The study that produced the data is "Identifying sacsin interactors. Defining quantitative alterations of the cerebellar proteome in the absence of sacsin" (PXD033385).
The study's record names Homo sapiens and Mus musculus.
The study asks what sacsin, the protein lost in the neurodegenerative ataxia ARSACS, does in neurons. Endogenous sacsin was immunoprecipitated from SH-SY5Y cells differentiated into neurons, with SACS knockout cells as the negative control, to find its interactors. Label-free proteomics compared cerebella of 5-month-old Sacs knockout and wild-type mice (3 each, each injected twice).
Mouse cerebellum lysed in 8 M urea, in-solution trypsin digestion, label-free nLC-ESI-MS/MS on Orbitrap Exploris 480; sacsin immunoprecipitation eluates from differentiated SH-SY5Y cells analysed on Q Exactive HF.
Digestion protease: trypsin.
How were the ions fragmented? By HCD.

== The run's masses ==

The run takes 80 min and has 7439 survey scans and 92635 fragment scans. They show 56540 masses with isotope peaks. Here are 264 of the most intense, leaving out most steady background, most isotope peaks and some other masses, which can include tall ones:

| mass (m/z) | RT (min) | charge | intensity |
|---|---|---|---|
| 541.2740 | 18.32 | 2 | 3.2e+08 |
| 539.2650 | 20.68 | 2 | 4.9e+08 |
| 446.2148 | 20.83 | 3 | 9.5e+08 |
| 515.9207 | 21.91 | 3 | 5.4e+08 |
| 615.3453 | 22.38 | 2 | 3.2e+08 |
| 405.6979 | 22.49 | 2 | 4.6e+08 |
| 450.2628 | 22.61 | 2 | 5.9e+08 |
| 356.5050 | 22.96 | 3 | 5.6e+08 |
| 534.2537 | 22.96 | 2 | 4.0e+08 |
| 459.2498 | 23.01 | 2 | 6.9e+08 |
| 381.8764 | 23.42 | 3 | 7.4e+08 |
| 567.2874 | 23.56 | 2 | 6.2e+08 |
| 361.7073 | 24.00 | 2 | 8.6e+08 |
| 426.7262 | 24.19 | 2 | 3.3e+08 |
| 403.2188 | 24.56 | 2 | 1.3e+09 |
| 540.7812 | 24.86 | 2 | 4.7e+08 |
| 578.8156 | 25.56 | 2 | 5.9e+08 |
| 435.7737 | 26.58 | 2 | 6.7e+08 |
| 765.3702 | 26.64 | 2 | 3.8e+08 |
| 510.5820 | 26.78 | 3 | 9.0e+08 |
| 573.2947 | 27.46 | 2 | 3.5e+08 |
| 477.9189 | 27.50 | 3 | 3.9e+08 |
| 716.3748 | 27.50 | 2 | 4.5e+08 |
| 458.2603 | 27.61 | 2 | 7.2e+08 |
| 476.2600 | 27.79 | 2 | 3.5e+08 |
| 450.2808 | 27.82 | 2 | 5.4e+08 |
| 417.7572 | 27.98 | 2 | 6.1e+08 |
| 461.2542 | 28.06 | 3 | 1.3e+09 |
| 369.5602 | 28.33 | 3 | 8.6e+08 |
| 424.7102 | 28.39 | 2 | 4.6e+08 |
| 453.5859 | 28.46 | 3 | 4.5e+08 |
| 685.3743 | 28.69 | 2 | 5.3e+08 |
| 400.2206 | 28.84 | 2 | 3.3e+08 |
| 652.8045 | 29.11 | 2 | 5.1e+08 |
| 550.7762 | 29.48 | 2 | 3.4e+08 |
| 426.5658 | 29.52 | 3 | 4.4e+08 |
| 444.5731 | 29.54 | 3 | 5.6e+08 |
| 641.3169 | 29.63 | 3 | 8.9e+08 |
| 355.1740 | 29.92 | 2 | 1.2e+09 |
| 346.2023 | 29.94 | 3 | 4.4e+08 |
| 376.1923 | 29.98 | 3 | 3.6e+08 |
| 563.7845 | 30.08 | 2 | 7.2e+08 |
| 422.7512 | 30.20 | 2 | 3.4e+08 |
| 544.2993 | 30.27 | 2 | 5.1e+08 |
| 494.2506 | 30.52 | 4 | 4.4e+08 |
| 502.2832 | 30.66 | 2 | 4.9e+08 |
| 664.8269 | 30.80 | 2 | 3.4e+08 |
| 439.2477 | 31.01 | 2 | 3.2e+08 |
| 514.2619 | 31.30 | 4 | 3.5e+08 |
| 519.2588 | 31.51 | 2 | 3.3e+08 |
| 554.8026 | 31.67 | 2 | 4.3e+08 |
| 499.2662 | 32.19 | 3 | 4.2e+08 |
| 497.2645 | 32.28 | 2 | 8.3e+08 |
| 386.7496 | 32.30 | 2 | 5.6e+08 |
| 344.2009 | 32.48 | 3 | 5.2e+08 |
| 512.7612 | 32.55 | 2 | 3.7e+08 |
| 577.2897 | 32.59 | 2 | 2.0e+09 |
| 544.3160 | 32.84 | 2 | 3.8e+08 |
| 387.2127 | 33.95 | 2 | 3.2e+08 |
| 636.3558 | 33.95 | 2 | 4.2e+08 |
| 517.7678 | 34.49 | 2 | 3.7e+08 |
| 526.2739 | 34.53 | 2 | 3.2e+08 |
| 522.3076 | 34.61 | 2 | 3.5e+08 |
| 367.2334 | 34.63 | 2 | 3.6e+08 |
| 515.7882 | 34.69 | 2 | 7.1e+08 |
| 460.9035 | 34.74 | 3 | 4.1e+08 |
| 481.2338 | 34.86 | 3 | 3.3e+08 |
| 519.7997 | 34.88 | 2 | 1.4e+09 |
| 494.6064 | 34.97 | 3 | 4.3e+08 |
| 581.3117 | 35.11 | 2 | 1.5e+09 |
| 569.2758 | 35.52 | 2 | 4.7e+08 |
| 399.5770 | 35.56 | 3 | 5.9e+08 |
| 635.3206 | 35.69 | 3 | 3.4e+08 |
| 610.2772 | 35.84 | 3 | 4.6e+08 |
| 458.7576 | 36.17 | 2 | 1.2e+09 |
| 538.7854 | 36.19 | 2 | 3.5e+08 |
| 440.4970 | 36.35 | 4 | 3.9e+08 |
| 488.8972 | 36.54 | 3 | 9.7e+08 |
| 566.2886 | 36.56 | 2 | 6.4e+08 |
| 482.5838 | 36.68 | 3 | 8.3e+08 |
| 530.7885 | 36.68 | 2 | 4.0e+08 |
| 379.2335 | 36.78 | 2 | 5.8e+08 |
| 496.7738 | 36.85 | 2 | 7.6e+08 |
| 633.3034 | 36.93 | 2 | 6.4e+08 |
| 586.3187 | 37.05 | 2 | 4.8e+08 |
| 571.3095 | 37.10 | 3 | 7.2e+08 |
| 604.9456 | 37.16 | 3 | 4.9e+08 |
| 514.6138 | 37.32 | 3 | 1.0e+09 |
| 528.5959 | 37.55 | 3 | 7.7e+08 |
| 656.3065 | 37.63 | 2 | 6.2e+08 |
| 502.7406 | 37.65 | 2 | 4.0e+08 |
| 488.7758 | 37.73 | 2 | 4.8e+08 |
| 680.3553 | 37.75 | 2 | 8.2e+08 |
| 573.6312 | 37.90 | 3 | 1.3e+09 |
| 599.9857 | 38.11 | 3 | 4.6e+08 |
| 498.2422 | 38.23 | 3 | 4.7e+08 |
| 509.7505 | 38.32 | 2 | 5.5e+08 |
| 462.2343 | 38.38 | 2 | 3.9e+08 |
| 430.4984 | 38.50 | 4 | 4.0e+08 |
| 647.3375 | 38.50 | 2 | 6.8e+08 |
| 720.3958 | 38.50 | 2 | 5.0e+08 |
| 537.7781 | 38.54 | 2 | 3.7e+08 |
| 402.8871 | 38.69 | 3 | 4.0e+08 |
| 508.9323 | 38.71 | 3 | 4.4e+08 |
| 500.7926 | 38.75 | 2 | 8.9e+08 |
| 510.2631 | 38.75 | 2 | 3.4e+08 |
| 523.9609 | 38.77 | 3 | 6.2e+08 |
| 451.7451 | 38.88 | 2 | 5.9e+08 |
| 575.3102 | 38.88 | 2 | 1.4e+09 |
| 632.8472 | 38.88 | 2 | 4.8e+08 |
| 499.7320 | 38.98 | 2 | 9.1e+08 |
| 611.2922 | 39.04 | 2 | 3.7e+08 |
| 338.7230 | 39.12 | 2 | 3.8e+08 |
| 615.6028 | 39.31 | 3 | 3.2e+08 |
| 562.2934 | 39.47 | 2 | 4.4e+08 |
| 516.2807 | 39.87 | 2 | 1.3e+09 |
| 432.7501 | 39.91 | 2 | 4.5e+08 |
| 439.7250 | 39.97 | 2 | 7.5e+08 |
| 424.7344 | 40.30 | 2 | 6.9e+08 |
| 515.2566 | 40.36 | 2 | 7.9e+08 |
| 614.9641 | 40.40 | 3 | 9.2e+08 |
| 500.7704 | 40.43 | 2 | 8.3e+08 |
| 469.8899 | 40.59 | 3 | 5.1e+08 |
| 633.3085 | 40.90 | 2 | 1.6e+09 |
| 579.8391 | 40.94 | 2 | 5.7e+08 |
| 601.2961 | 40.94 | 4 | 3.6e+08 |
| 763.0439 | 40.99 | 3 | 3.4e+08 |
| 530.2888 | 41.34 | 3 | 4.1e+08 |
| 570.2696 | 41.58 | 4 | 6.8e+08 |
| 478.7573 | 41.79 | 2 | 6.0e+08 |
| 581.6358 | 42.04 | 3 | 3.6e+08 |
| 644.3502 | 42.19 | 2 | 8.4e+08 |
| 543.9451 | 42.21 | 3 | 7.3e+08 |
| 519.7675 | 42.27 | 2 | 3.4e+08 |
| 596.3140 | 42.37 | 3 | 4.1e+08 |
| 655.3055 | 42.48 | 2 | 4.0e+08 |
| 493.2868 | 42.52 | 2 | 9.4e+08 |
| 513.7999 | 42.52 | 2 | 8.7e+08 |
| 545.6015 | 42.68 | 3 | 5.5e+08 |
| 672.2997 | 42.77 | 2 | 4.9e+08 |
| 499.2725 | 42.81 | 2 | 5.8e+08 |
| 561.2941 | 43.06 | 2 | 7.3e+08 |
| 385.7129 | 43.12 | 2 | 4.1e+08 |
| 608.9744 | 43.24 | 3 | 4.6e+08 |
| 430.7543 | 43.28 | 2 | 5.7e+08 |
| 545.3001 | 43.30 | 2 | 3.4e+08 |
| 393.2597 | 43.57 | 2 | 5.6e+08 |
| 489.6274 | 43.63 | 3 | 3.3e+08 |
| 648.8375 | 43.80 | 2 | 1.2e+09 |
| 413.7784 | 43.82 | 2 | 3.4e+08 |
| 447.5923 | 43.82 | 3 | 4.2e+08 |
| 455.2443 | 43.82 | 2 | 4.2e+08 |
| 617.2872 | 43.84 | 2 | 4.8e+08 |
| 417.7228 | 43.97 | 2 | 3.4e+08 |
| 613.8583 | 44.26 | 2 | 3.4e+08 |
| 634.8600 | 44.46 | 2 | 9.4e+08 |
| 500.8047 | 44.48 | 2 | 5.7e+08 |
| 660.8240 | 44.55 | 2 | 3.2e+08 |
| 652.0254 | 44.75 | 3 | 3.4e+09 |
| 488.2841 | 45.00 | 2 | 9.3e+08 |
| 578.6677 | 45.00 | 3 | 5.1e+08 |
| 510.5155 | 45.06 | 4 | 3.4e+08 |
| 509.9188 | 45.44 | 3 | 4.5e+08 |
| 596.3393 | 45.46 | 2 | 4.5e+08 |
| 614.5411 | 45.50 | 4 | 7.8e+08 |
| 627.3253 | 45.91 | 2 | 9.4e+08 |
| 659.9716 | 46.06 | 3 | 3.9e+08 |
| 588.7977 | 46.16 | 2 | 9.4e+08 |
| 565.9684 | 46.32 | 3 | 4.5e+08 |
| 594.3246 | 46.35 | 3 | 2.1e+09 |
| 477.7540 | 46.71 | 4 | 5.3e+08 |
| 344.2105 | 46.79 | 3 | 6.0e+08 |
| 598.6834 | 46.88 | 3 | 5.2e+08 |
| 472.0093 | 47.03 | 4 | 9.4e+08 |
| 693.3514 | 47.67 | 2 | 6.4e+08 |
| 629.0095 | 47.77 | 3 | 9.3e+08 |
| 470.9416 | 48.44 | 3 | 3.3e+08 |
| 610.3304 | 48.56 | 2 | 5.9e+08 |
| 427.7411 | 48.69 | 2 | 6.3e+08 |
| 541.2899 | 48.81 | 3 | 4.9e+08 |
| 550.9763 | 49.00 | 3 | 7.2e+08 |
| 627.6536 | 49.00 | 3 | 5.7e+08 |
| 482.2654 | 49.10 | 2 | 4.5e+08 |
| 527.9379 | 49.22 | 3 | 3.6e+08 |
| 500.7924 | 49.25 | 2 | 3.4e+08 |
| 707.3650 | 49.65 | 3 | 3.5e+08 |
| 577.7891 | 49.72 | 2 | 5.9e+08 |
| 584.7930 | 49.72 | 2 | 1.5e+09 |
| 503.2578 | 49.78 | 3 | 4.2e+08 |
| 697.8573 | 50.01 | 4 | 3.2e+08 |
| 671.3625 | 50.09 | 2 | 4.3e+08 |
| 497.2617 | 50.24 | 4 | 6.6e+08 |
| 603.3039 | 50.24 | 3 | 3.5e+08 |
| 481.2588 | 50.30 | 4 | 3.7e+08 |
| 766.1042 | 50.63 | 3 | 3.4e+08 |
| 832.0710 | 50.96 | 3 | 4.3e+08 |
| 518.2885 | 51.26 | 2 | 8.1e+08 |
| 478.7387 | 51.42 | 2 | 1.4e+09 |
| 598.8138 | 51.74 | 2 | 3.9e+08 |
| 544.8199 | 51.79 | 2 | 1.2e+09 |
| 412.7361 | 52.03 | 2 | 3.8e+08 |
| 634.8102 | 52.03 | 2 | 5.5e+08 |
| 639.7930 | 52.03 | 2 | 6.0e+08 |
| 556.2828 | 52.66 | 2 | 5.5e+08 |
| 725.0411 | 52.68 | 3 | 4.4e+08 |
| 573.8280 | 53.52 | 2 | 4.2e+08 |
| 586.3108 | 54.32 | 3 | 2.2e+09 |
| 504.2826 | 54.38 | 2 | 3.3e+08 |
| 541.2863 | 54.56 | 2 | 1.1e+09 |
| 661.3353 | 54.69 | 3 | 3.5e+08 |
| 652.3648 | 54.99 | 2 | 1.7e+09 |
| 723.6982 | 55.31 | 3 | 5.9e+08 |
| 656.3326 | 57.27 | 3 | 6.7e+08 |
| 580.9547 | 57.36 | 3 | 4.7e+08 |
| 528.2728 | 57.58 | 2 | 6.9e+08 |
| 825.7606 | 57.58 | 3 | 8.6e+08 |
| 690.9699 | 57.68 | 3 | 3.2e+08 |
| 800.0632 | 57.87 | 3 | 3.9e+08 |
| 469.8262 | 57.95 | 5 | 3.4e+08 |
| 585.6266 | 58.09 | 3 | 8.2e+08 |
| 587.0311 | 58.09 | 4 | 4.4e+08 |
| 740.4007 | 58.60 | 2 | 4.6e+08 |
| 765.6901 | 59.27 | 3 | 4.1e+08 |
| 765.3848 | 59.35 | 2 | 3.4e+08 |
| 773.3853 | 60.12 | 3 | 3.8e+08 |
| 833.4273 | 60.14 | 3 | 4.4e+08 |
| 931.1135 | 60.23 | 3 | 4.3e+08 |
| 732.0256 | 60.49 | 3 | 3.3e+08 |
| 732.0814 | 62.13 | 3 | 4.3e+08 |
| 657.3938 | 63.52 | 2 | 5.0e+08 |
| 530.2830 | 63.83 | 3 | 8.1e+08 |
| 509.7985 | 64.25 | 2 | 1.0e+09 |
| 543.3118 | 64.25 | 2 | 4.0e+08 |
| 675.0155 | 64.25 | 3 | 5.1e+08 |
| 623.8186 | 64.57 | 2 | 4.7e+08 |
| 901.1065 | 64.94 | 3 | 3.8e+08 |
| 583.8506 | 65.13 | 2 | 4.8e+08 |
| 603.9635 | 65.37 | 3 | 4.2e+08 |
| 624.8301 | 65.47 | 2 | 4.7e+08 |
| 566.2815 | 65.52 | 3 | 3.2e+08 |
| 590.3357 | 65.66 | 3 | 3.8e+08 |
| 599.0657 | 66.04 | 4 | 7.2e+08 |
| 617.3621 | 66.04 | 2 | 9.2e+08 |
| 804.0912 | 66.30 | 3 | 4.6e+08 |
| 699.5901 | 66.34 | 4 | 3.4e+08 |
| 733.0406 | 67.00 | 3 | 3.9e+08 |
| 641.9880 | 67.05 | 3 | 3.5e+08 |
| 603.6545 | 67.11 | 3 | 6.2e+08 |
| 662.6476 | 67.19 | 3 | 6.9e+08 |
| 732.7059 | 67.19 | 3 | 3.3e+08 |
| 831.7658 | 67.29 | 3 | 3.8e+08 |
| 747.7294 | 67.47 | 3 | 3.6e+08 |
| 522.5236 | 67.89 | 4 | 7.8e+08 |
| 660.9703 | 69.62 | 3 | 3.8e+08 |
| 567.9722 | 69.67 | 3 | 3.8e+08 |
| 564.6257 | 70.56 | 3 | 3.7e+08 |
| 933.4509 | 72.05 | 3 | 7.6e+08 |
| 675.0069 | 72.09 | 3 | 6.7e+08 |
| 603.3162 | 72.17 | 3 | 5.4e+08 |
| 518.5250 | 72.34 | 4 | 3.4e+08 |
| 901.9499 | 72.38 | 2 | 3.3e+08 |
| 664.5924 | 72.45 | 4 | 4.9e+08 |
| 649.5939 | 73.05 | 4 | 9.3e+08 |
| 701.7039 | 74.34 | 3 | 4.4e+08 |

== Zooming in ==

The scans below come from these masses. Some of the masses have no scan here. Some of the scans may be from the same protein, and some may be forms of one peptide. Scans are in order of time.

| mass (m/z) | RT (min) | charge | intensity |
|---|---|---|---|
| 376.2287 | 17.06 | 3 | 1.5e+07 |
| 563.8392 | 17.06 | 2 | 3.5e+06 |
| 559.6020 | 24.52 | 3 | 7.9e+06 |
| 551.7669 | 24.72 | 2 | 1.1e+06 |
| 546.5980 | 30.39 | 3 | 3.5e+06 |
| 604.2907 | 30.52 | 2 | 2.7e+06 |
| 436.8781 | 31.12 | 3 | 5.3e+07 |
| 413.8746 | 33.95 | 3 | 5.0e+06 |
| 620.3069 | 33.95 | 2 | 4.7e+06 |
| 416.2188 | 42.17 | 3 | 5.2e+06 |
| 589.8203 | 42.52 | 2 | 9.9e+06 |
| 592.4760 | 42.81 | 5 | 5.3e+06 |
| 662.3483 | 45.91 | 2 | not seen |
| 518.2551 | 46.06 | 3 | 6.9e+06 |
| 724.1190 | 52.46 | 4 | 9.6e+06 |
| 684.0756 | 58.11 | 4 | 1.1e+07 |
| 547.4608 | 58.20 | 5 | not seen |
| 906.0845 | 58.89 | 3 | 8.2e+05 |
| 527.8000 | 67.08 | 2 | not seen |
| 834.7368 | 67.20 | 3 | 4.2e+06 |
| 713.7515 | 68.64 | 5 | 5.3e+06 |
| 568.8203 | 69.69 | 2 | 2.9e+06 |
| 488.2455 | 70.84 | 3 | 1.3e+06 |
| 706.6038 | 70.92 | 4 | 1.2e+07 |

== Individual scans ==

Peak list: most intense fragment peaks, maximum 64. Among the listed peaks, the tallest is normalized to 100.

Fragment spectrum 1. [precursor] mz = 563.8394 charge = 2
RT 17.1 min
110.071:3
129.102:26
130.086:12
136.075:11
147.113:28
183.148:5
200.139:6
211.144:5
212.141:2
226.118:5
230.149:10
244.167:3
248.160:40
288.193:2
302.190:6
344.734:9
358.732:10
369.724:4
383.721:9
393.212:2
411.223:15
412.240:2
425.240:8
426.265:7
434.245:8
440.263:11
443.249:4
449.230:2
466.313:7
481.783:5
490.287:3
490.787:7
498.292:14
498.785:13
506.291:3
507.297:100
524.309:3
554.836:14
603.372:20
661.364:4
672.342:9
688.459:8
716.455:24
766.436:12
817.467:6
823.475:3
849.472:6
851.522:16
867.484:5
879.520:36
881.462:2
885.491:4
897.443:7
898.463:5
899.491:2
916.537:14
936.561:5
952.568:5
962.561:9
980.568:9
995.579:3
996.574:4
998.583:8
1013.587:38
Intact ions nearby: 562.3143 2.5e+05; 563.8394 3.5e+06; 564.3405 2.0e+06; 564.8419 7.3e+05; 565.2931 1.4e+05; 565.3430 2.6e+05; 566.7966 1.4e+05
Top hit: IPVRHLYTK [confident, 99%]
Protein: Heterogeneous nuclear ribonucleoprotein U (Hnrnpu, Q8VEK3)
Annotation:
m/z 507.297: y8^2+
m/z 248.160: y2
m/z 1013.587: y8
m/z 879.520: b7
m/z 147.113: y1
m/z 129.102: y1-18
m/z 716.455: b6
m/z 603.372: b5
m/z 851.522: a7
m/z 411.223: y3
m/z 916.537: y7
m/z 554.836: precursor-18^2+
m/z 498.292: y8-18^2+
m/z 498.785: y8-17^2+
m/z 130.086: y1-17
m/z 766.436: internal PVRHLY
m/z 440.263: b7^2+
m/z 136.075: imm(Y)
m/z 230.149: y2-18
m/z 358.732: b6^2+
m/z 980.568: b8
m/z 962.561: b8-18
m/z 688.459: a6
m/z 490.787: b8^2+
m/z 466.313: b4
m/z 302.190: b5^2+
m/z 817.467: y6
m/z 952.568: a8
m/z 211.144: b2
m/z 481.783: b8-18^2+
m/z 183.148: a2
m/z 661.364: y5
m/z 490.287: internal PVRH
m/z 524.309: y4
m/z 506.291: y4-18
m/z 995.579: y8-18
m/z 110.071: imm(H)
m/z 393.212: y3-18

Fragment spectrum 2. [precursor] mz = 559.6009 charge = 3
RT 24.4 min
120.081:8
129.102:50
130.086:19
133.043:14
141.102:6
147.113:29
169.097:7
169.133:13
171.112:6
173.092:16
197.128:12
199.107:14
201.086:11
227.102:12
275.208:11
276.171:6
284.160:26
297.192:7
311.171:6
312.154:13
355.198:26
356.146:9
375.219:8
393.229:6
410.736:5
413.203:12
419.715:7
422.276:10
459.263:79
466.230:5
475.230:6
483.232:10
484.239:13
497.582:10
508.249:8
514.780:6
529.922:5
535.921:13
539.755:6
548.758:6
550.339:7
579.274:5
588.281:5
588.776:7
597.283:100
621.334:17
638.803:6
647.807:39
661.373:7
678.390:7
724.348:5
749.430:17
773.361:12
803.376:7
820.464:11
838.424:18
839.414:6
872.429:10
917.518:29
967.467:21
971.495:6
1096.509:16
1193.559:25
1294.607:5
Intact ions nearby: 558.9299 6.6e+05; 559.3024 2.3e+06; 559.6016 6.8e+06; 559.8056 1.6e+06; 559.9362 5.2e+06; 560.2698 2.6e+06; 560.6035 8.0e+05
Top hit: ADT(-h2o)LTPEEC(cam)QQFKK [possible, 60%]; or AD(-h2o)TLTPEEC(cam)QQFKK [unlikely, 25%]; or none of these [unlikely, 15%]
The peaks do not settle the modification site.
Protein: Septin-7 (Septin7, O55131)
Annotation, taking the likeliest candidate:
m/z 597.283: y9^2+
m/z 129.102: y1-18
m/z 647.807: y10^2+
m/z 147.113: y1
m/z 1193.559: y9
m/z 967.467: y7
m/z 130.086: y1-17
m/z 838.424: y6
m/z 1096.509: y8
m/z 133.043: imm(C(cam))
m/z 199.107: internal TP
m/z 484.239: b5
m/z 535.921: y13^3+
m/z 169.133: internal T(-h2o)L-28
m/z 312.154: internal DT(-h2o)L
m/z 227.102: internal PE
m/z 197.128: internal T(-h2o)L
m/z 413.203: internal DT(-h2o)LT
m/z 275.208: y2
m/z 422.276: y3
m/z 497.582: y12^3+
m/z 356.146: internal PEE
m/z 120.081: imm(F)
m/z 803.376: y13^2+
m/z 419.715: y6^2+
m/z 550.339: y4
m/z 678.390: y5
m/z 588.776: y9-17^2+
m/z 171.112: internal TP-28
m/z 276.171: internal FK
m/z 475.230: y7-18^2+
m/z 539.755: y8-18^2+
m/z 638.803: y10-18^2+
m/z 548.758: y8^2+
m/z 588.281: y9-18^2+
m/z 466.230: b5-18
m/z 1294.607: y10

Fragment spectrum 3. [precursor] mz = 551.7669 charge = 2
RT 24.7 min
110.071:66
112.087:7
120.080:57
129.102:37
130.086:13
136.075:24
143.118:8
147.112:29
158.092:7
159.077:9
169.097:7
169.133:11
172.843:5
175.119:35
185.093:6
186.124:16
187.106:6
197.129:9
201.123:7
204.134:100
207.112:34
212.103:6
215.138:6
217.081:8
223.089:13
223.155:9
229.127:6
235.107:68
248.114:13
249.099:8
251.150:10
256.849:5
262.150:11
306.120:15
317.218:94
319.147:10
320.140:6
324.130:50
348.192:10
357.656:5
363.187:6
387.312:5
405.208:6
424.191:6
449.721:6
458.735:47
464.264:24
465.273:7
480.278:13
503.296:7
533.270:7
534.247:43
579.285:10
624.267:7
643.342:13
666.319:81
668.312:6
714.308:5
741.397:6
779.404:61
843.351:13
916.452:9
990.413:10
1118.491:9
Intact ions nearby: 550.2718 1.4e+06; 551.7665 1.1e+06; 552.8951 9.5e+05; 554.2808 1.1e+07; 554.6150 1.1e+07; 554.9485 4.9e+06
Top hit: GEHLSDAFAR [confident, 99%]
Protein: Glutathione S-transferase theta-1 (Gstt1, Q64471)
Annotation:
m/z 666.319: y6
m/z 110.071: imm(H)
m/z 779.404: y7
m/z 120.080: imm(F)
m/z 324.130: b3
m/z 458.735: y8^2+
m/z 175.119: y1
m/z 464.264: y4
m/z 306.120: b3-18
m/z 579.285: y5
m/z 159.077: a2
m/z 158.092: y1-17
m/z 112.087: imm(R-17)
m/z 320.140: b6^2+
m/z 229.127: y2-17

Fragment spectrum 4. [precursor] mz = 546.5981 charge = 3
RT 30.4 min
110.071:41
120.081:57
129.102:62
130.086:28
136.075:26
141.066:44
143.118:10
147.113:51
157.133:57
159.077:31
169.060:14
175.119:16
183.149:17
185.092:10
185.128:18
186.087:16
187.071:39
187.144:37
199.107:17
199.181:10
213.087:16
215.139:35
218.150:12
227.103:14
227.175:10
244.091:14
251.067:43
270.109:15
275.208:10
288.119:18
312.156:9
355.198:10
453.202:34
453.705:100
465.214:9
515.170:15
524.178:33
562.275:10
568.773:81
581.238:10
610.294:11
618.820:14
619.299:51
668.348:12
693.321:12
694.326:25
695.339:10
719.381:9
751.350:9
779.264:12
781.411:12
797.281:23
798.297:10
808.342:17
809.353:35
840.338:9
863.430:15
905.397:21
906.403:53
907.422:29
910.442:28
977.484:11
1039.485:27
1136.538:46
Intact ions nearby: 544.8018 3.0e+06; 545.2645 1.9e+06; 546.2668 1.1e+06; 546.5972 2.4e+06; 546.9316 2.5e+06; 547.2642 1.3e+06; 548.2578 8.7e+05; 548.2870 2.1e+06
Top hit: ADTLTPEECQQFKK [confident, 99%]
Protein: Septin-7 (Septin7, O55131)
Annotation:
m/z 568.773: y9^2+
m/z 129.102: y1-18
m/z 120.081: imm(F)
m/z 147.113: y1
m/z 619.299: y10^2+
m/z 1136.538: y9
m/z 187.071: b2
m/z 159.077: a2
m/z 130.086: y1-17
m/z 910.442: y7
m/z 1039.485: y8
m/z 288.119: b3
m/z 270.109: b3-18
m/z 169.060: b2-18
m/z 781.411: y6
m/z 610.294: y10-18^2+
m/z 275.208: y2

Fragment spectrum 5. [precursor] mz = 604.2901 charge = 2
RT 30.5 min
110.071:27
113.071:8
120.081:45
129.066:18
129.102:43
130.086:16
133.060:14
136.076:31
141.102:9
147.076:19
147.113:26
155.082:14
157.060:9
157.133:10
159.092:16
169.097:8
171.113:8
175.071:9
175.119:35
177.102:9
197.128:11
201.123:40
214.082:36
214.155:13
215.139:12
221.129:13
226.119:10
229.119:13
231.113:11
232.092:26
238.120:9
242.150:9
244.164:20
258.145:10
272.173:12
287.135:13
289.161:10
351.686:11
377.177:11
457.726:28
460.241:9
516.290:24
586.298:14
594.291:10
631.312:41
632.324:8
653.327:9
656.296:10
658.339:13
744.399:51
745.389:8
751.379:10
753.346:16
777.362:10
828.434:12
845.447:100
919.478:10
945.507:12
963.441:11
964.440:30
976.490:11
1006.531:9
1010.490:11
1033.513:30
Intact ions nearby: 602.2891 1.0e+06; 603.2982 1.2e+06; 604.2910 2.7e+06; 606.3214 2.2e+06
Top hit: SSGMTLDNINR [confident, 99%]
Protein: NADPH-dependent 3-demethoxyubiquinone 3-hydroxylase, mitochondrial (Coq7, P97478)
Annotation:
m/z 845.447: y7
m/z 744.399: y6
m/z 631.312: y5
m/z 214.082: b3-18
m/z 175.119: y1
m/z 1033.513: y9
m/z 232.092: b3
m/z 516.290: y4
m/z 147.076: a2
m/z 976.490: y8
m/z 289.161: y2
m/z 157.060: b2-18
m/z 175.071: b2

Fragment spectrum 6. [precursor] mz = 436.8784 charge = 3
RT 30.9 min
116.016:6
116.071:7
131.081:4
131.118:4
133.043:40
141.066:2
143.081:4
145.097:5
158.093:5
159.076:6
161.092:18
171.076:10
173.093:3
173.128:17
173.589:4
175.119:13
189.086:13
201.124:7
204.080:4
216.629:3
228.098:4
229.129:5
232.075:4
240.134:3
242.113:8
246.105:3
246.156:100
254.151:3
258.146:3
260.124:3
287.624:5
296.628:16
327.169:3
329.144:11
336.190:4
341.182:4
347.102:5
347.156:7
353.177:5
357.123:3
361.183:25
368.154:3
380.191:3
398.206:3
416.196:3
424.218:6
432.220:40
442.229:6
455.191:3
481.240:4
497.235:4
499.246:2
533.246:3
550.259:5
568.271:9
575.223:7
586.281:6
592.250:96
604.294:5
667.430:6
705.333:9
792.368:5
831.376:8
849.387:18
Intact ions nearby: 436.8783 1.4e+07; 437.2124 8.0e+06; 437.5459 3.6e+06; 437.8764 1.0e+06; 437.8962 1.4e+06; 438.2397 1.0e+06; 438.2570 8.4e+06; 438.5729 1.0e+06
Top hit: TSASIGSLC(cam)ADAR [confident, 99%]
Protein: Myelin proteolipid protein (Plp1, P60202)
Annotation:
m/z 246.156: y2
m/z 592.250: y5
m/z 133.043: imm(C(cam))
m/z 432.220: y4
m/z 361.183: y3
m/z 161.092: a2
m/z 849.387: y8
m/z 173.128: internal SI-28
m/z 296.628: y5^2+
m/z 175.119: y1
m/z 189.086: b2
m/z 329.144: b4-18
m/z 171.076: b2-18
m/z 705.333: y6
m/z 242.113: b3-18
m/z 831.376: y8-18
m/z 575.223: y5-17
m/z 347.156: b4
m/z 201.124: internal SI
m/z 159.076: internal SA
m/z 586.281: b7-18
m/z 442.229: b5-18
m/z 229.129: y2-17
m/z 287.624: y5-18^2+
m/z 792.368: y7
m/z 604.294: b7
m/z 158.093: y1-17
m/z 347.102: internal C(cam)AD
m/z 204.080: internal C(cam)A-28
m/z 232.075: internal C(cam)A
m/z 131.081: internal SA-28
m/z 258.146: internal SIG
m/z 240.134: internal SIG-18
m/z 260.124: b3
m/z 416.196: y8-18^2+
m/z 141.066: internal SA-18
m/z 499.246: b6-18

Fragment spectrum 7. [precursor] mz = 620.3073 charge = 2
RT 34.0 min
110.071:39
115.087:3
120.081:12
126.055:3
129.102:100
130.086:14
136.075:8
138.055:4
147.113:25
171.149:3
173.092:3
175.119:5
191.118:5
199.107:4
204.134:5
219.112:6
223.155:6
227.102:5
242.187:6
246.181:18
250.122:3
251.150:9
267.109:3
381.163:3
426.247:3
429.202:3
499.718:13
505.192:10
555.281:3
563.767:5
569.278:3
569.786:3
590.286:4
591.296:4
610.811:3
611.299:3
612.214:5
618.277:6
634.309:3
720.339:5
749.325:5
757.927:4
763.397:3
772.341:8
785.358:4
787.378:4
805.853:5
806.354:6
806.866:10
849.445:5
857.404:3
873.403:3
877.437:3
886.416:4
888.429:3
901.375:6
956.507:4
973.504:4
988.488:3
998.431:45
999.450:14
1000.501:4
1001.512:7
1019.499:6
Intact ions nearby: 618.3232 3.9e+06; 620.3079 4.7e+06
Top hit: LKPEYDIMCK [confident, 99%]
Protein: Obg-like ATPase 1 (Ola1, Q9CZ30)
Annotation:
m/z 129.102: y1-18
m/z 998.431: y8
m/z 147.113: y1
m/z 130.086: y1-17
m/z 499.718: y8^2+
m/z 505.192: internal PEYD
m/z 136.075: imm(Y)
m/z 772.341: y6
m/z 618.277: internal PEYDI
m/z 901.375: y7
m/z 242.187: b2
m/z 563.767: y9^2+
m/z 250.122: y2
m/z 611.299: precursor-18^2+
m/z 381.163: y3

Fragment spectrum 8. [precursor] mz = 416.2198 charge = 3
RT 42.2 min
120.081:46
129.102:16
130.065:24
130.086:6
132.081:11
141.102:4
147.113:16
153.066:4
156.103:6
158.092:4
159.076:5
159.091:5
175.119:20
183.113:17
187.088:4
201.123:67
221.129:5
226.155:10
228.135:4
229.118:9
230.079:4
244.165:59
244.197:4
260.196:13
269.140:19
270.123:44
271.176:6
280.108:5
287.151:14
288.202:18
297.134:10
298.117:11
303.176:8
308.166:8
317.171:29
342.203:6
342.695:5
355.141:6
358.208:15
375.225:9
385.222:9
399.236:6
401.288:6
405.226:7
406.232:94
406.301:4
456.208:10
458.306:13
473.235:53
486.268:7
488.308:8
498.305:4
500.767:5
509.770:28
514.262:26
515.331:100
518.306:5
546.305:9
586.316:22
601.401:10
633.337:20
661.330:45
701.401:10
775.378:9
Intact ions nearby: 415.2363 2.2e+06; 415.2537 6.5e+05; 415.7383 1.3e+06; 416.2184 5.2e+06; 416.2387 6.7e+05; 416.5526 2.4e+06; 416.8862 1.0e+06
Top hit: DIREFIDNPK [confident, 99%]
Protein: Mitochondrial chaperone BCS1 (Bcs1l, Q9CZP5)
Annotation:
m/z 201.123: a2
m/z 244.165: y2
m/z 473.235: y4
m/z 120.081: imm(F)
m/z 661.330: b5
m/z 509.770: y8^2+
m/z 514.262: b4
m/z 586.316: y5
m/z 633.337: a5
m/z 129.102: y1-18
m/z 147.113: y1
m/z 358.208: y3
m/z 226.155: y2-18
m/z 456.208: y4-17
m/z 546.305: internal IREF
m/z 229.118: b2
m/z 385.222: b3
m/z 486.268: a4
m/z 399.236: internal IRE
m/z 130.086: y1-17
m/z 500.767: y8-18^2+

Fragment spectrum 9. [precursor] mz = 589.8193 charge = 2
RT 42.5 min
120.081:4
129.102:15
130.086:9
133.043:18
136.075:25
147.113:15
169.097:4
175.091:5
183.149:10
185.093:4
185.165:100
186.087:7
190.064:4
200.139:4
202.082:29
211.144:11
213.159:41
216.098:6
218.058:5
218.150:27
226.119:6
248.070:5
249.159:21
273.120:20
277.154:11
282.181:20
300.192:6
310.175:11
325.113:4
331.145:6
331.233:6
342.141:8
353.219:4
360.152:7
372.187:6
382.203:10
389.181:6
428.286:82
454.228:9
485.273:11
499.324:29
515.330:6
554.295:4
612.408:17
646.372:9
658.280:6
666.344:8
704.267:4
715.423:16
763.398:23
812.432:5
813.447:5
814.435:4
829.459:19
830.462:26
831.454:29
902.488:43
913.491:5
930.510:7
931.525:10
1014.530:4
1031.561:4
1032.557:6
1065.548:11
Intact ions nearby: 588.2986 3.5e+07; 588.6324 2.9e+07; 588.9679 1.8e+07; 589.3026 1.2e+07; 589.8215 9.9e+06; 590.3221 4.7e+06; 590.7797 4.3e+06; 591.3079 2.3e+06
Top hit: IYAGQMAVLGR [confident, 99%]
Protein: NADPH-dependent 3-demethoxyubiquinone 3-hydroxylase, mitochondrial (Coq7, P97478)
Annotation:
m/z 902.488: y9
m/z 831.454: y8
m/z 136.075: imm(Y)
m/z 249.159: a2
m/z 1065.548: y10
m/z 277.154: b2
m/z 646.372: y6
m/z 515.330: y5

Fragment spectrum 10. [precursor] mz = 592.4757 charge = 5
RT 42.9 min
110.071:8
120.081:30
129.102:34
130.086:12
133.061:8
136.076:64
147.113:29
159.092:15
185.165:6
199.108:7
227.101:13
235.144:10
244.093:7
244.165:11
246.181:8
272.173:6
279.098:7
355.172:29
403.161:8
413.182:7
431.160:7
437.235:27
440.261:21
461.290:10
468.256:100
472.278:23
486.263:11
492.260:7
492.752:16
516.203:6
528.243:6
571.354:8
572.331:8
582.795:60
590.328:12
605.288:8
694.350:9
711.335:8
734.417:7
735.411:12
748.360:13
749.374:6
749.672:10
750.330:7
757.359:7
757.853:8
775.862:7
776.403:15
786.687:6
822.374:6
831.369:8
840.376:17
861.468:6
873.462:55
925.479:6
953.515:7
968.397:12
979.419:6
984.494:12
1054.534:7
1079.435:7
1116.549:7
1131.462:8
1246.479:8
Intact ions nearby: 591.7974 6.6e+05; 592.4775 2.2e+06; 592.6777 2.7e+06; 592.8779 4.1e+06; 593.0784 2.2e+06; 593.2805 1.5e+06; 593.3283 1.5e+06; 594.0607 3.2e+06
Top hit: ESRLPEDDERPPEEYDQPWEWKK [confident, 99%]
Protein: SH2 domain-containing adapter protein F (SHF, Q7M4L6, Homo sapiens)
Annotation:
m/z 468.256: b4-18
m/z 136.076: imm(Y)
m/z 873.462: y6
m/z 129.102: y1-18
m/z 355.172: b3-18
m/z 147.113: y1
m/z 437.235: y6^2+
m/z 840.376: b14^2+
m/z 492.752: y7-17^2+
m/z 776.403: y5
m/z 159.092: imm(W)
m/z 227.101: internal PE
m/z 984.494: y7-17
m/z 590.328: y4
m/z 130.086: y1-17
m/z 486.263: b4
m/z 461.290: y3
m/z 749.672: y17^3+
m/z 694.350: b6-18
m/z 711.335: b12^2+
m/z 831.369: b14-18^2+
m/z 605.288: b10-18^2+
m/z 413.182: internal PWE
m/z 775.862: b13^2+
m/z 1116.549: y8
m/z 279.098: internal YD
m/z 199.108: internal PE-28
m/z 492.260: y7-18^2+
m/z 244.093: internal DQ
m/z 979.419: b16^2+
m/z 516.203: internal DDER

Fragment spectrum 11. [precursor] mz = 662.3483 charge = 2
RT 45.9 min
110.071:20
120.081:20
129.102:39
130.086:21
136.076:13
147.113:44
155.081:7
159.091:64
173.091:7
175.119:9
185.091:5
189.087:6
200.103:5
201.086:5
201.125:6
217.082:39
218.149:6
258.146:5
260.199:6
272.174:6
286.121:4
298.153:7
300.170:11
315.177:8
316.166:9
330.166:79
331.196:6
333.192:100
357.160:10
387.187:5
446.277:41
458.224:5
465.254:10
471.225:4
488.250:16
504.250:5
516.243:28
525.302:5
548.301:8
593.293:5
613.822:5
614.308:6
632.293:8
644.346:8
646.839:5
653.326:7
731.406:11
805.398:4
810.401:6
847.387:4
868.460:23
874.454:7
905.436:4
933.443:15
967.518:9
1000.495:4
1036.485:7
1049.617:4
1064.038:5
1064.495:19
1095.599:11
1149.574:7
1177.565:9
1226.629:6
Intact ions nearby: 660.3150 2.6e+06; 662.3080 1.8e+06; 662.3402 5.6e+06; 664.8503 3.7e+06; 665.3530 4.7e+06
Top hit: PMGAVHNIESLR [probable, 90%]
Protein: Mitochondrial chaperone BCS1 (Bcs1l, Q9CZP5)
Annotation:
m/z 868.460: y7
m/z 110.071: imm(H)
m/z 1095.599: y10
m/z 731.406: y6
m/z 357.160: b4
m/z 175.119: y1
m/z 967.518: y8
m/z 548.301: y10^2+
m/z 1149.574: b11
m/z 1036.485: b10
m/z 1226.629: y11
m/z 613.822: y11^2+
m/z 593.293: b6
m/z 286.121: b3

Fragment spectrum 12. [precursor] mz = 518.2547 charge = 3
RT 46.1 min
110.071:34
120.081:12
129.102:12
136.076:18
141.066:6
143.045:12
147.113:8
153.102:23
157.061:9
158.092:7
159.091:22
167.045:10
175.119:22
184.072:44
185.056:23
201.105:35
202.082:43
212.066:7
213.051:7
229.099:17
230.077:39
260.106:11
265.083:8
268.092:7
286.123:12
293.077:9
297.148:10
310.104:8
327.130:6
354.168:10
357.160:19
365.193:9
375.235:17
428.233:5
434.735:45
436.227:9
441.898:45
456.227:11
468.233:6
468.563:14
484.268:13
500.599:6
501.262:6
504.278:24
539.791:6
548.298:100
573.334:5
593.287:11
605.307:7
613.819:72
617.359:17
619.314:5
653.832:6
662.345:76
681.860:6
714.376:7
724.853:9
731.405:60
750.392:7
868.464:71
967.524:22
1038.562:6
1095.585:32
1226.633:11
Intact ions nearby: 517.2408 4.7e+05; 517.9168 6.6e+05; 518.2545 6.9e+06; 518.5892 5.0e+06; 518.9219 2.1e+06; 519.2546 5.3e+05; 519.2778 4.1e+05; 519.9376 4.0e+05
Against scan 11, this peptide measures about 229.06 Da heavier. Shared peaks include scan 11's y1, y6, y7, y8, y10, y10^2+, y11 and y11^2+.
Top hit: NDPMGAVHNIESLR [confident, 99%]
Protein: Mitochondrial chaperone BCS1 (Bcs1l, Q9CZP5)
Annotation:
m/z 548.298: y10^2+
m/z 662.345: y12^2+
m/z 613.819: y11^2+
m/z 868.464: y7
m/z 731.405: y6
m/z 441.898: y12^3+
m/z 434.735: y7^2+
m/z 202.082: a2
m/z 230.077: b2
m/z 201.105: internal PM-28
m/z 110.071: imm(H)
m/z 1095.585: y10
m/z 504.278: y4
m/z 967.524: y8
m/z 175.119: y1
m/z 357.160: internal PMGA
m/z 617.359: y5
m/z 229.099: internal PM
m/z 375.235: y3
m/z 484.268: y8^2+
m/z 286.123: internal PMG
m/z 456.227: internal PMGAV
m/z 1226.633: y11
m/z 593.287: internal PMGAVH
m/z 260.106: internal MGA
m/z 365.193: internal HNI
m/z 310.104: b3-17
m/z 213.051: b2-17
m/z 605.307: y11-17^2+
m/z 158.092: y1-17
m/z 212.066: b2-18
m/z 714.376: y6-17
m/z 1038.562: y9
m/z 653.832: y12-17^2+
m/z 539.791: y10-17^2+
m/z 327.130: b3

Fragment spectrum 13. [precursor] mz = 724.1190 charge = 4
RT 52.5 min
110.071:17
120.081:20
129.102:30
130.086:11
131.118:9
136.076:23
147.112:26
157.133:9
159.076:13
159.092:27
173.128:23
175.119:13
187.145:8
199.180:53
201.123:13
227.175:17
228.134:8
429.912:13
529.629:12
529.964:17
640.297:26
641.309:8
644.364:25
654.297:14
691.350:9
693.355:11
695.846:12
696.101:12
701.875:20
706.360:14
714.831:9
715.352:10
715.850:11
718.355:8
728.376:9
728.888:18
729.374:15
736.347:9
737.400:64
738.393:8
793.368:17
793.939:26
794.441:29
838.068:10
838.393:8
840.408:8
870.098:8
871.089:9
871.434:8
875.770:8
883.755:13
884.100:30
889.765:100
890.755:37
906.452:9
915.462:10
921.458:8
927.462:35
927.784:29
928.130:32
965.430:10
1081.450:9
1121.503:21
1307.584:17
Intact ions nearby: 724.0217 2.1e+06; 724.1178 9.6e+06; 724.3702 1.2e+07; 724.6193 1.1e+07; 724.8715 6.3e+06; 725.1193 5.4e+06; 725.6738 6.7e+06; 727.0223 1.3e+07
Top hit: LLGYDRC(cam)DAGWLADGSVRYPISRPR [likely, 65%]; or ILGYDRC(cam)DAGWLADGSVRYPISRPR [unlikely, 25%]
Leucine and isoleucine cannot be told apart here.
Protein: Hyaluronan and proteoglycan link protein 1 (Hapln1, Q9QUP5)
Annotation, taking the likeliest candidate:
m/z 889.765: y23^3+
m/z 737.400: y13^2+
m/z 199.180: a2
m/z 927.462: y24^3+
m/z 794.441: y14^2+ iso1
m/z 159.092: imm(W)
m/z 793.939: y14^2+
m/z 644.364: y11^2+
m/z 136.076: imm(Y)
m/z 173.128: internal IS-28
m/z 1121.503: b10
m/z 701.875: y12^2+
m/z 728.888: y13-17^2+
m/z 1307.584: b11
m/z 227.175: b2
m/z 529.964: y14^3+ iso1
m/z 654.297: b11^2+
m/z 201.123: internal IS
m/z 429.912: y11^3+
m/z 175.119: y1
m/z 529.629: y14^3+
m/z 695.846: y24^4+
m/z 696.101: y24^4+ iso1

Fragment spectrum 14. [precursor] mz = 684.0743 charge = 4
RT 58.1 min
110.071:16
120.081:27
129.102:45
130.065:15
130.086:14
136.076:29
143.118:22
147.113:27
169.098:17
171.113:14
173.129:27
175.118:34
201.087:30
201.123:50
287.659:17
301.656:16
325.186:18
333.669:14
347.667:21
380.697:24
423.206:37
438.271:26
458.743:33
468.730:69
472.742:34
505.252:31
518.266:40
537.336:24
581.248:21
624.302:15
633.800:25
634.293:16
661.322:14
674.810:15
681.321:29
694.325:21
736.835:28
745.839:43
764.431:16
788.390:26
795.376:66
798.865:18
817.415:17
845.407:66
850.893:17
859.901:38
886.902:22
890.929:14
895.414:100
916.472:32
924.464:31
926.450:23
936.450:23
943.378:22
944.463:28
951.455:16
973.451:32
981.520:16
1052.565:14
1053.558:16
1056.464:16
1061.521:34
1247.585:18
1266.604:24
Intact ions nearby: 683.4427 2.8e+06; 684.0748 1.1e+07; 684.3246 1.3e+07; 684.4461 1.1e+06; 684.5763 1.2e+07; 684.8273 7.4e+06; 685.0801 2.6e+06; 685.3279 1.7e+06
Top hit: GRQYPWGVAEVENGEHC(cam)DFTILR [confident, 99%]
Protein: Septin-7 (Septin7, O55131)
Annotation:
m/z 895.414: y15^2+
m/z 845.407: b7
m/z 795.376: y13^2+
m/z 745.839: y12^2+
m/z 859.901: y14^2+
m/z 423.206: b7^2+
m/z 175.118: y1
m/z 1061.521: y8
m/z 472.742: b8^2+
m/z 973.451: y17^2+
m/z 924.464: y7
m/z 505.252: b4
m/z 201.087: internal AE
m/z 136.076: imm(Y)
m/z 681.321: y11^2+
m/z 944.463: b8
m/z 736.835: y12-18^2+
m/z 120.081: imm(F)
m/z 788.390: b6
m/z 886.902: y15-17^2+
m/z 143.118: internal VA-28
m/z 1247.585: y10
m/z 817.415: a7
m/z 850.893: y14-18^2+
m/z 301.656: b5^2+
m/z 110.071: imm(H)
m/z 764.431: y6
m/z 624.302: y10^2+
m/z 171.113: internal VA

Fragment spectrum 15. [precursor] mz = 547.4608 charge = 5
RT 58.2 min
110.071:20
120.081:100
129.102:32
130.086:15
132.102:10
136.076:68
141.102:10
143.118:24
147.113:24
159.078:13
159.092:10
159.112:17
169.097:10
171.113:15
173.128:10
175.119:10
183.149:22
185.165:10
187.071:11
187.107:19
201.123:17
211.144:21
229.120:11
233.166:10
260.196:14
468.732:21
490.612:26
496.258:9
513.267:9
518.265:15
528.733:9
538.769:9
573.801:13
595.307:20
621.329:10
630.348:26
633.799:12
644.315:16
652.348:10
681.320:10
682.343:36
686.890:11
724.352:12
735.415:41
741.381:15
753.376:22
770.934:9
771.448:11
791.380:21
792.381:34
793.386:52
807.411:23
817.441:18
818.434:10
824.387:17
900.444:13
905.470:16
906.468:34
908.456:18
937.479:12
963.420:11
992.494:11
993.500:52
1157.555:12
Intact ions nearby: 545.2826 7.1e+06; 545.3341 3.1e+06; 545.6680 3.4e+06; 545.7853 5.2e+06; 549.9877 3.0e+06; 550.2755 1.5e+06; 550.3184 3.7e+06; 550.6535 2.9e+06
Top hit: GRQYPWGVAEVENGEHC(cam)DFTILR [possible, 60%]; or none of these [possible, 40%]
Protein: Septin-7 (Septin7, O55131), if the peptide is right
Annotation:
m/z 120.081: imm(F)
m/z 136.076: imm(Y)
m/z 906.468: y7-18
m/z 110.071: imm(H)
m/z 681.320: y11^2+
m/z 159.092: imm(W)
m/z 175.119: y1
Likely co-fragmented peptide: VGSHITGGDIYGIVNENSLIK (4+), giving y1 147.113, y2 260.196, y7 817.441, b9 824.387, b10 937.479, b12 1157.555

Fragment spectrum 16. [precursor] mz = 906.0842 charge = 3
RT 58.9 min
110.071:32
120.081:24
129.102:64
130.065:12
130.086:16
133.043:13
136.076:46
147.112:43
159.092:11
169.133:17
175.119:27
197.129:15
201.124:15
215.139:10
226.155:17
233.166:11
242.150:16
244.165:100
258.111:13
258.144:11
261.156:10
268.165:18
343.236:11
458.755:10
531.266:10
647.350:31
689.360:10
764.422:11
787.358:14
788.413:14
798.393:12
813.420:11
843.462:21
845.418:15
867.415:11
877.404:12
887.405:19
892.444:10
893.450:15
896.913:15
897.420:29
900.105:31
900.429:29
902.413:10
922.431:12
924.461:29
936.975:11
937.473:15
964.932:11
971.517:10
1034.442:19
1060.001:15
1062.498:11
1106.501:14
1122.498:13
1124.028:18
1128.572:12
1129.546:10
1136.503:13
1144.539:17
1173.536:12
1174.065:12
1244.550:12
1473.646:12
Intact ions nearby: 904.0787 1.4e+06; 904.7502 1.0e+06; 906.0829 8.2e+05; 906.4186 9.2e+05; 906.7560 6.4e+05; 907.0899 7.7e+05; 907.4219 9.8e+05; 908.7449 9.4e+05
Top hit: GRQYPWGVAEVEN(-nh3)GEHC(cam)DFTILR [unlikely, 35%]; or none of these [likely, 65%]
Protein: Septin-7 (Septin7, O55131), if the peptide is right
Annotation:
m/z 136.076: imm(Y)
m/z 110.071: imm(H)
m/z 924.461: y7
m/z 900.429: precursor-17^3+
m/z 897.420: b16^2+ iso1
m/z 175.119: y1
m/z 120.081: imm(F)
m/z 1034.442: b18^2+
m/z 1144.539: b10
m/z 845.418: b7
m/z 896.913: b16^2+
m/z 1106.501: y19^2+
m/z 133.043: imm(C(cam))
m/z 1473.646: y12
m/z 1173.536: y9-17
m/z 964.932: y17^2+
m/z 764.422: y6
m/z 159.092: imm(W)
m/z 531.266: y8^2+

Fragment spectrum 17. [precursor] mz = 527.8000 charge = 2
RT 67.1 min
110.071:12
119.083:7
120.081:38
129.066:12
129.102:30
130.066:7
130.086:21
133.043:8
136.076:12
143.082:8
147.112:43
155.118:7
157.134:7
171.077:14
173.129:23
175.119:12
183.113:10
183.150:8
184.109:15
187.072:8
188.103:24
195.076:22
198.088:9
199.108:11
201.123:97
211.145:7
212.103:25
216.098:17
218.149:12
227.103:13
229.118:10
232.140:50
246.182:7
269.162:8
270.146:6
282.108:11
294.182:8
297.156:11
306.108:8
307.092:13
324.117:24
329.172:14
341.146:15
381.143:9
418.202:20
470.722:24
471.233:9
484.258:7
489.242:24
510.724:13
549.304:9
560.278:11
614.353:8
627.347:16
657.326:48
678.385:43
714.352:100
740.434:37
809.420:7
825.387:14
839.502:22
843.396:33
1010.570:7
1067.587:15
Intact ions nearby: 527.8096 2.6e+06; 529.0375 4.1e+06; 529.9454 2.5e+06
Top hit: NTVLSFFVK [confident, 99%]
Protein: Protocadherin Fat 3 (Fat3, Q8BNA6)
Annotation:
m/z 147.112: y1
m/z 120.081: imm(F)
m/z 740.434: y6
m/z 129.102: y1-18
m/z 188.103: a2
m/z 839.502: y7
m/z 130.086: y1-17
m/z 216.098: b2
m/z 627.347: y5
m/z 297.156: b3-18
m/z 198.088: b2-18
m/z 246.182: y2
m/z 809.420: b7

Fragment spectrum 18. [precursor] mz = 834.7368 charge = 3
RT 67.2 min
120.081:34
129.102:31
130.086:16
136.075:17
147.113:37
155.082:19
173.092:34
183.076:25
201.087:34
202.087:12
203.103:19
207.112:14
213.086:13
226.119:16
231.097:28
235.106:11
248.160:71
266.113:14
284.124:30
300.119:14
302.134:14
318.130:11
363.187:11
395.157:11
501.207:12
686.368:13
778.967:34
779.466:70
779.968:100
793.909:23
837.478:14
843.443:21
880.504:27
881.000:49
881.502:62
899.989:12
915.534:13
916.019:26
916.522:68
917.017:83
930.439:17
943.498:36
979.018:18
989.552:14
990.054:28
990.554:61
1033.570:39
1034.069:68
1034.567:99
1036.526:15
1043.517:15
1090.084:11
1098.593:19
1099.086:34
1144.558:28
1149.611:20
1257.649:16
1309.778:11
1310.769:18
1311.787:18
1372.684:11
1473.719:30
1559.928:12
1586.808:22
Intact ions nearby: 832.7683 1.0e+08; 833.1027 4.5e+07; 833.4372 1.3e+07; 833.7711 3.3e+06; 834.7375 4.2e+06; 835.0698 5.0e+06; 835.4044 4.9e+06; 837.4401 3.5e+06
Top hit: GGSDNDASLVITDLTLEDYGRYK [confident, 99%]
Protein: Hyaluronan and proteoglycan link protein 1 (Hapln1, Q9QUP5)
Annotation:
m/z 147.113: y1
m/z 943.498: y16^2+
m/z 129.102: y1-18
m/z 1473.719: y12
m/z 1144.558: y9
m/z 793.909: y13^2+
m/z 1586.808: y13
m/z 843.443: y14^2+
m/z 979.018: y17^2+
m/z 136.075: imm(Y)
m/z 930.439: y7
m/z 130.086: y1-17
m/z 1257.649: y10
m/z 1043.517: y8
m/z 1036.526: y18^2+
m/z 686.368: y5
m/z 899.989: y15^2+
m/z 1372.684: y11

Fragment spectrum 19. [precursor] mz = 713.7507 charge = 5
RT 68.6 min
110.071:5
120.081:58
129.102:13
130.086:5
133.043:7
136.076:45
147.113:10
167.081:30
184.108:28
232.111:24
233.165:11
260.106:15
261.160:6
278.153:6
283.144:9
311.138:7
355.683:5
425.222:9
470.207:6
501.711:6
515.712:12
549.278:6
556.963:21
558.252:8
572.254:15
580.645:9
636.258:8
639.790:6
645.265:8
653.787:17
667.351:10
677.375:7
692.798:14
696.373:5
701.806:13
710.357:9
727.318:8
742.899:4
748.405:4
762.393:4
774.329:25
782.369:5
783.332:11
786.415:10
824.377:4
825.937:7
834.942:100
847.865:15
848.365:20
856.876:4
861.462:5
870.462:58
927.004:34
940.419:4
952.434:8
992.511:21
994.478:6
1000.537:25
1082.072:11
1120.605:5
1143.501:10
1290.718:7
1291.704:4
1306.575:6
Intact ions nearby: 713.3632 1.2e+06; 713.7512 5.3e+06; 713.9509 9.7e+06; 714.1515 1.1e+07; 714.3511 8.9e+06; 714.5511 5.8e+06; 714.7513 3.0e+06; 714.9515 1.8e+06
Top hit: QMPDNRVQC(cam)C(cam)LYFIAPSGHGLKPLDIEFMK [confident, 99%]
Protein: Septin-7 (Septin7, O55131)
Annotation:
m/z 834.942: y15^2+
m/z 870.462: y16^2+
m/z 120.081: imm(F)
m/z 136.076: imm(Y)
m/z 927.004: y17^2+
m/z 1000.537: y18^2+
m/z 774.329: b12-18^2+
m/z 232.111: a2
m/z 992.511: y8
m/z 556.963: y15^3+
m/z 848.365: b13-17^2+
m/z 847.865: b13-18^2+
m/z 260.106: b2
m/z 692.798: b11-18^2+
m/z 701.806: b11^2+
m/z 129.102: y1-18
m/z 783.332: b12^2+
m/z 1082.072: y19^2+
m/z 233.165: internal FI-28
m/z 147.113: y1
m/z 667.351: y5
m/z 786.415: y14^2+
m/z 710.357: internal PDNRVQ
m/z 580.645: y16^3+
m/z 425.222: y3
m/z 283.144: internal YF-28
m/z 952.434: b8-17
m/z 636.258: b10-18^2+
m/z 645.265: b10^2+
m/z 133.043: imm(C(cam))
m/z 311.138: internal YF
m/z 825.937: y15-18^2+
m/z 1290.718: y11
m/z 261.160: internal FI
m/z 278.153: y2
m/z 549.278: internal PSGHGL
m/z 861.462: y16-18^2+
m/z 130.086: y1-17
m/z 110.071: imm(H)
m/z 782.369: y6
m/z 1120.605: y9
m/z 856.876: b13^2+
m/z 824.377: b7-17
m/z 940.419: b15-17^2+
m/z 742.899: y13^2+

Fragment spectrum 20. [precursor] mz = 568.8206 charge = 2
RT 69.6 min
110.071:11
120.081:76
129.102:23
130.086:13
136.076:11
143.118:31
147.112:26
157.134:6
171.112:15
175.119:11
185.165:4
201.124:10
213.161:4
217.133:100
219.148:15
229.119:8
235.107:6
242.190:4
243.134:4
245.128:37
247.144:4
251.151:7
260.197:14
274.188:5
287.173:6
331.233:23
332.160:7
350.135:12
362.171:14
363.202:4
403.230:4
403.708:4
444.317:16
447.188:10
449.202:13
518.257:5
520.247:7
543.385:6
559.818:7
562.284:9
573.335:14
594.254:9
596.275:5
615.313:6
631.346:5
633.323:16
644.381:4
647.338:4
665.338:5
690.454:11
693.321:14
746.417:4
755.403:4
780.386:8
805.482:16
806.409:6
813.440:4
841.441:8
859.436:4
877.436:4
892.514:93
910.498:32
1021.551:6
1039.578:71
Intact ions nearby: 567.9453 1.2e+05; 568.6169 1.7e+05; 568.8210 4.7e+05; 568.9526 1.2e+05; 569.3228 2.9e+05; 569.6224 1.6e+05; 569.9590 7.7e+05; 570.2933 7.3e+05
Top hit: PFSDFVLALK [confident, 99%]
Protein: Mitochondrial chaperone BCS1 (Bcs1l, Q9CZP5)
Annotation:
m/z 217.133: a2
m/z 892.514: y8
m/z 120.081: imm(F)
m/z 1039.578: y9
m/z 245.128: b2
m/z 147.112: y1
m/z 129.102: y1-18
m/z 331.233: y3
m/z 444.317: y4
m/z 805.482: y7
m/z 219.148: internal FV-28
m/z 260.197: y2
m/z 362.171: internal DFV
m/z 693.321: b6
m/z 449.202: internal SDFV
m/z 130.086: y1-17
m/z 350.135: internal FSD
m/z 690.454: y6
m/z 447.188: b4
m/z 594.254: b5
m/z 332.160: b3
m/z 559.818: precursor-18^2+
m/z 806.409: b7
m/z 543.385: y5
m/z 235.107: internal FS
m/z 877.436: b8
m/z 185.165: internal VL-28
m/z 859.436: b8-18
m/z 247.144: internal FV
m/z 213.161: internal VL

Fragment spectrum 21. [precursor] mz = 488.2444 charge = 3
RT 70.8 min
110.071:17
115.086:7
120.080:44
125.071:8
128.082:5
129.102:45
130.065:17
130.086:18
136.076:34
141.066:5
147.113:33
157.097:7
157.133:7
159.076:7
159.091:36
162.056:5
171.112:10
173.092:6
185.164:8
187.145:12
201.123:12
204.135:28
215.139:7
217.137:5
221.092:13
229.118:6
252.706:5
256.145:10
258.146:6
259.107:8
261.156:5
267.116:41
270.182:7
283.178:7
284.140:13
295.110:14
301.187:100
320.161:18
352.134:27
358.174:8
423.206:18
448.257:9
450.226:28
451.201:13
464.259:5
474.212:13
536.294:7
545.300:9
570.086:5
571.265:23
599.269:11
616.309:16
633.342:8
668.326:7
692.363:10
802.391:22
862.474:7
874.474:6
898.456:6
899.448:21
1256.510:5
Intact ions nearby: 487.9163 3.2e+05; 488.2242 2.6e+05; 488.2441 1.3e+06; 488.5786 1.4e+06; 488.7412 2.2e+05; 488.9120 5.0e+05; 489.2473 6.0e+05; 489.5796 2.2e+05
Top hit: MYGVLPWN(-nh3)AFPGK [likely, 70%]; or none of these [unlikely, 30%]
Protein: Myelin proteolipid protein (Plp1, P60202), if the peptide is right
Annotation:
m/z 301.187: y3
m/z 129.102: y1-18
m/z 120.080: imm(F)
m/z 267.116: a2
m/z 159.091: imm(W)
m/z 136.076: imm(Y)
m/z 147.113: y1
m/z 450.226: y8^2+
m/z 204.135: y2
m/z 352.134: b3
m/z 802.391: y7
m/z 899.448: y8
m/z 130.086: y1-17
m/z 320.161: internal YGV
m/z 423.206: a4
m/z 616.309: y6
m/z 295.110: b2
m/z 221.092: internal YG
m/z 284.140: internal PW
m/z 451.201: b4
m/z 256.145: internal PW-28
m/z 448.257: y4
m/z 283.178: y3-18
m/z 157.097: internal GV
m/z 270.182: internal GVL

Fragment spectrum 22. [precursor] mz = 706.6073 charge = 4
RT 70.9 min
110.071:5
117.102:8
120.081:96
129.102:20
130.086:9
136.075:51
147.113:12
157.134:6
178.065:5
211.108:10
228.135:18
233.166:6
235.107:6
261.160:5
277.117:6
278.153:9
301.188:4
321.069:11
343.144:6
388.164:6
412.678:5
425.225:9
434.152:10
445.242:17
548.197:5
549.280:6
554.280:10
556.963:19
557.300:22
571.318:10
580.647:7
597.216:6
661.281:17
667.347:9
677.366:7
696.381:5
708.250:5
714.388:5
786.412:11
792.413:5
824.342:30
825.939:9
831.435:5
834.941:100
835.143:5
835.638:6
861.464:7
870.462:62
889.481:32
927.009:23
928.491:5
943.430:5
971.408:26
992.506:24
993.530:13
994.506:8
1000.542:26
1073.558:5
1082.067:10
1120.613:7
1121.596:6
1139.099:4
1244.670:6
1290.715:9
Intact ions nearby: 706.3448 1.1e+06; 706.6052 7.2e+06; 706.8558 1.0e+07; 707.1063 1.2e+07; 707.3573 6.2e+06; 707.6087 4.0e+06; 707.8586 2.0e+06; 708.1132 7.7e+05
Relative to scan 19, this peptide measures about 741.32 Da lighter. Shared peaks include that scan's y14^2+, y15^2+, y15^3+, y16^2+, y16^3+, y17^2+, y18^2+ and y19^2+.
Top hit: VQC(cam)C(cam)LYFIAPSGHGLKPLDIEFMK [confident, 99%]
Protein: Septin-7 (Septin7, O55131)
Annotation:
m/z 834.941: y15^2+
m/z 120.081: imm(F)
m/z 870.462: y16^2+
m/z 136.075: imm(Y)
m/z 824.342: b6
m/z 971.408: b7
m/z 1000.542: y18^2+
m/z 992.506: y8
m/z 927.009: y17^2+
m/z 557.300: y15^3+ iso1
m/z 129.102: y1-18
m/z 556.963: y15^3+
m/z 228.135: b2
m/z 661.281: b5
m/z 147.113: y1
m/z 786.412: y14^2+
m/z 321.069: internal C(cam)C(cam)
m/z 211.108: b2-17
m/z 1082.067: y19^2+
m/z 434.152: internal C(cam)C(cam)L
m/z 425.225: y3
m/z 130.086: y1-17
m/z 1290.715: y11
m/z 667.347: y5
m/z 825.939: y15-18^2+
m/z 278.153: y2
m/z 861.464: y16-18^2+
m/z 580.647: y16^3+
m/z 1120.613: y9
m/z 549.280: internal PSGHGL
m/z 233.166: internal FI-28
m/z 277.117: internal EF
m/z 388.164: b3
m/z 597.216: internal C(cam)C(cam)LY
m/z 110.071: imm(H)
m/z 1073.558: y19-17^2+
m/z 548.197: b4
m/z 714.388: y12^2+
m/z 261.160: internal FI

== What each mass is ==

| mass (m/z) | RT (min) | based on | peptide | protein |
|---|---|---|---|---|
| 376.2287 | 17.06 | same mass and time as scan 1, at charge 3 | IPVRHLYTK | Hnrnpu |
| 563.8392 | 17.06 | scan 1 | IPVRHLYTK | Hnrnpu |
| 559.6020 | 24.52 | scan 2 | ADT(-h2o)LTPEEC(cam)QQFKK (site uncertain) | Septin7 |
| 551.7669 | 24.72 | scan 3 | GEHLSDAFAR | Gstt1 |
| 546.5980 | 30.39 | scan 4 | ADTLTPEECQQFKK | Septin7 |
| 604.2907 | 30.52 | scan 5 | SSGMTLDNINR | Coq7 |
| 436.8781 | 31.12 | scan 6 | TSASIGSLC(cam)ADAR | Plp1 |
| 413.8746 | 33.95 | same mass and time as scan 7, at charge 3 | LKPEYDIMCK | Ola1 |
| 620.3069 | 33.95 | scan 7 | LKPEYDIMCK | Ola1 |
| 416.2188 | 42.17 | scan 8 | DIREFIDNPK | Bcs1l |
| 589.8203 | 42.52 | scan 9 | IYAGQMAVLGR | Coq7 |
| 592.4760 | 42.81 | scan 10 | ESRLPEDDERPPEEYDQPWEWKK | SHF |
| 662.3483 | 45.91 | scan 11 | PMGAVHNIESLR | Bcs1l |
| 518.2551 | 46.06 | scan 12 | NDPMGAVHNIESLR | Bcs1l |
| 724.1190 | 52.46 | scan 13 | LLGYDRC(cam)DAGWLADGSVRYPISRPR (I or L uncertain) | Hapln1 |
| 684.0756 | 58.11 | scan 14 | GRQYPWGVAEVENGEHC(cam)DFTILR | Septin7 |
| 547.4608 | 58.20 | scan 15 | GRQYPWGVAEVENGEHC(cam)DFTILR (uncertain) | Septin7, if the peptide is right |
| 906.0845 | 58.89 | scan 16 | GRQYPWGVAEVEN(-nh3)GEHC(cam)DFTILR (only a guess) | Septin7, if the peptide is right |
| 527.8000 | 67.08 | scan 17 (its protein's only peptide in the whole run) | NTVLSFFVK | Fat3 (rests on one peptide) |
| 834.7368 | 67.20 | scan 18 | GGSDNDASLVITDLTLEDYGRYK | Hapln1 |
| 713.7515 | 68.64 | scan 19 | QMPDNRVQC(cam)C(cam)LYFIAPSGHGLKPLDIEFMK | Septin7 |
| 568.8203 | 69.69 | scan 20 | PFSDFVLALK | Bcs1l |
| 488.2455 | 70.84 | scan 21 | MYGVLPWN(-nh3)AFPGK (uncertain) | Plp1, if the peptide is right |
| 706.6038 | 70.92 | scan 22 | VQC(cam)C(cam)LYFIAPSGHGLKPLDIEFMK | Septin7 |

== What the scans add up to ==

- Scans 2, 4, 14, 19 and 22: 4 peptides of Septin-7 (Septin7, O55131). These scans cover residues 151-180, 195-208 and 263-285 of its 436 residues. Scans 15 and 16 may belong here too.
- Scans 5 and 9: 2 peptides of NADPH-dependent 3-demethoxyubiquinone 3-hydroxylase, mitochondrial (Coq7, P97478). These scans cover residues 36-46 and 66-76 of its 217 residues.
- Scans 8, 11, 12 and 20: 4 peptides of Mitochondrial chaperone BCS1 (Bcs1l, Q9CZP5). These scans cover residues 2-11, 204-213 and 405-418 of its 418 residues.
- Scans 13 and 18: 2 peptides of Hyaluronan and proteoglycan link protein 1 (Hapln1, Q9QUP5). These scans cover residues 118-140 and 300-324 of its 356 residues.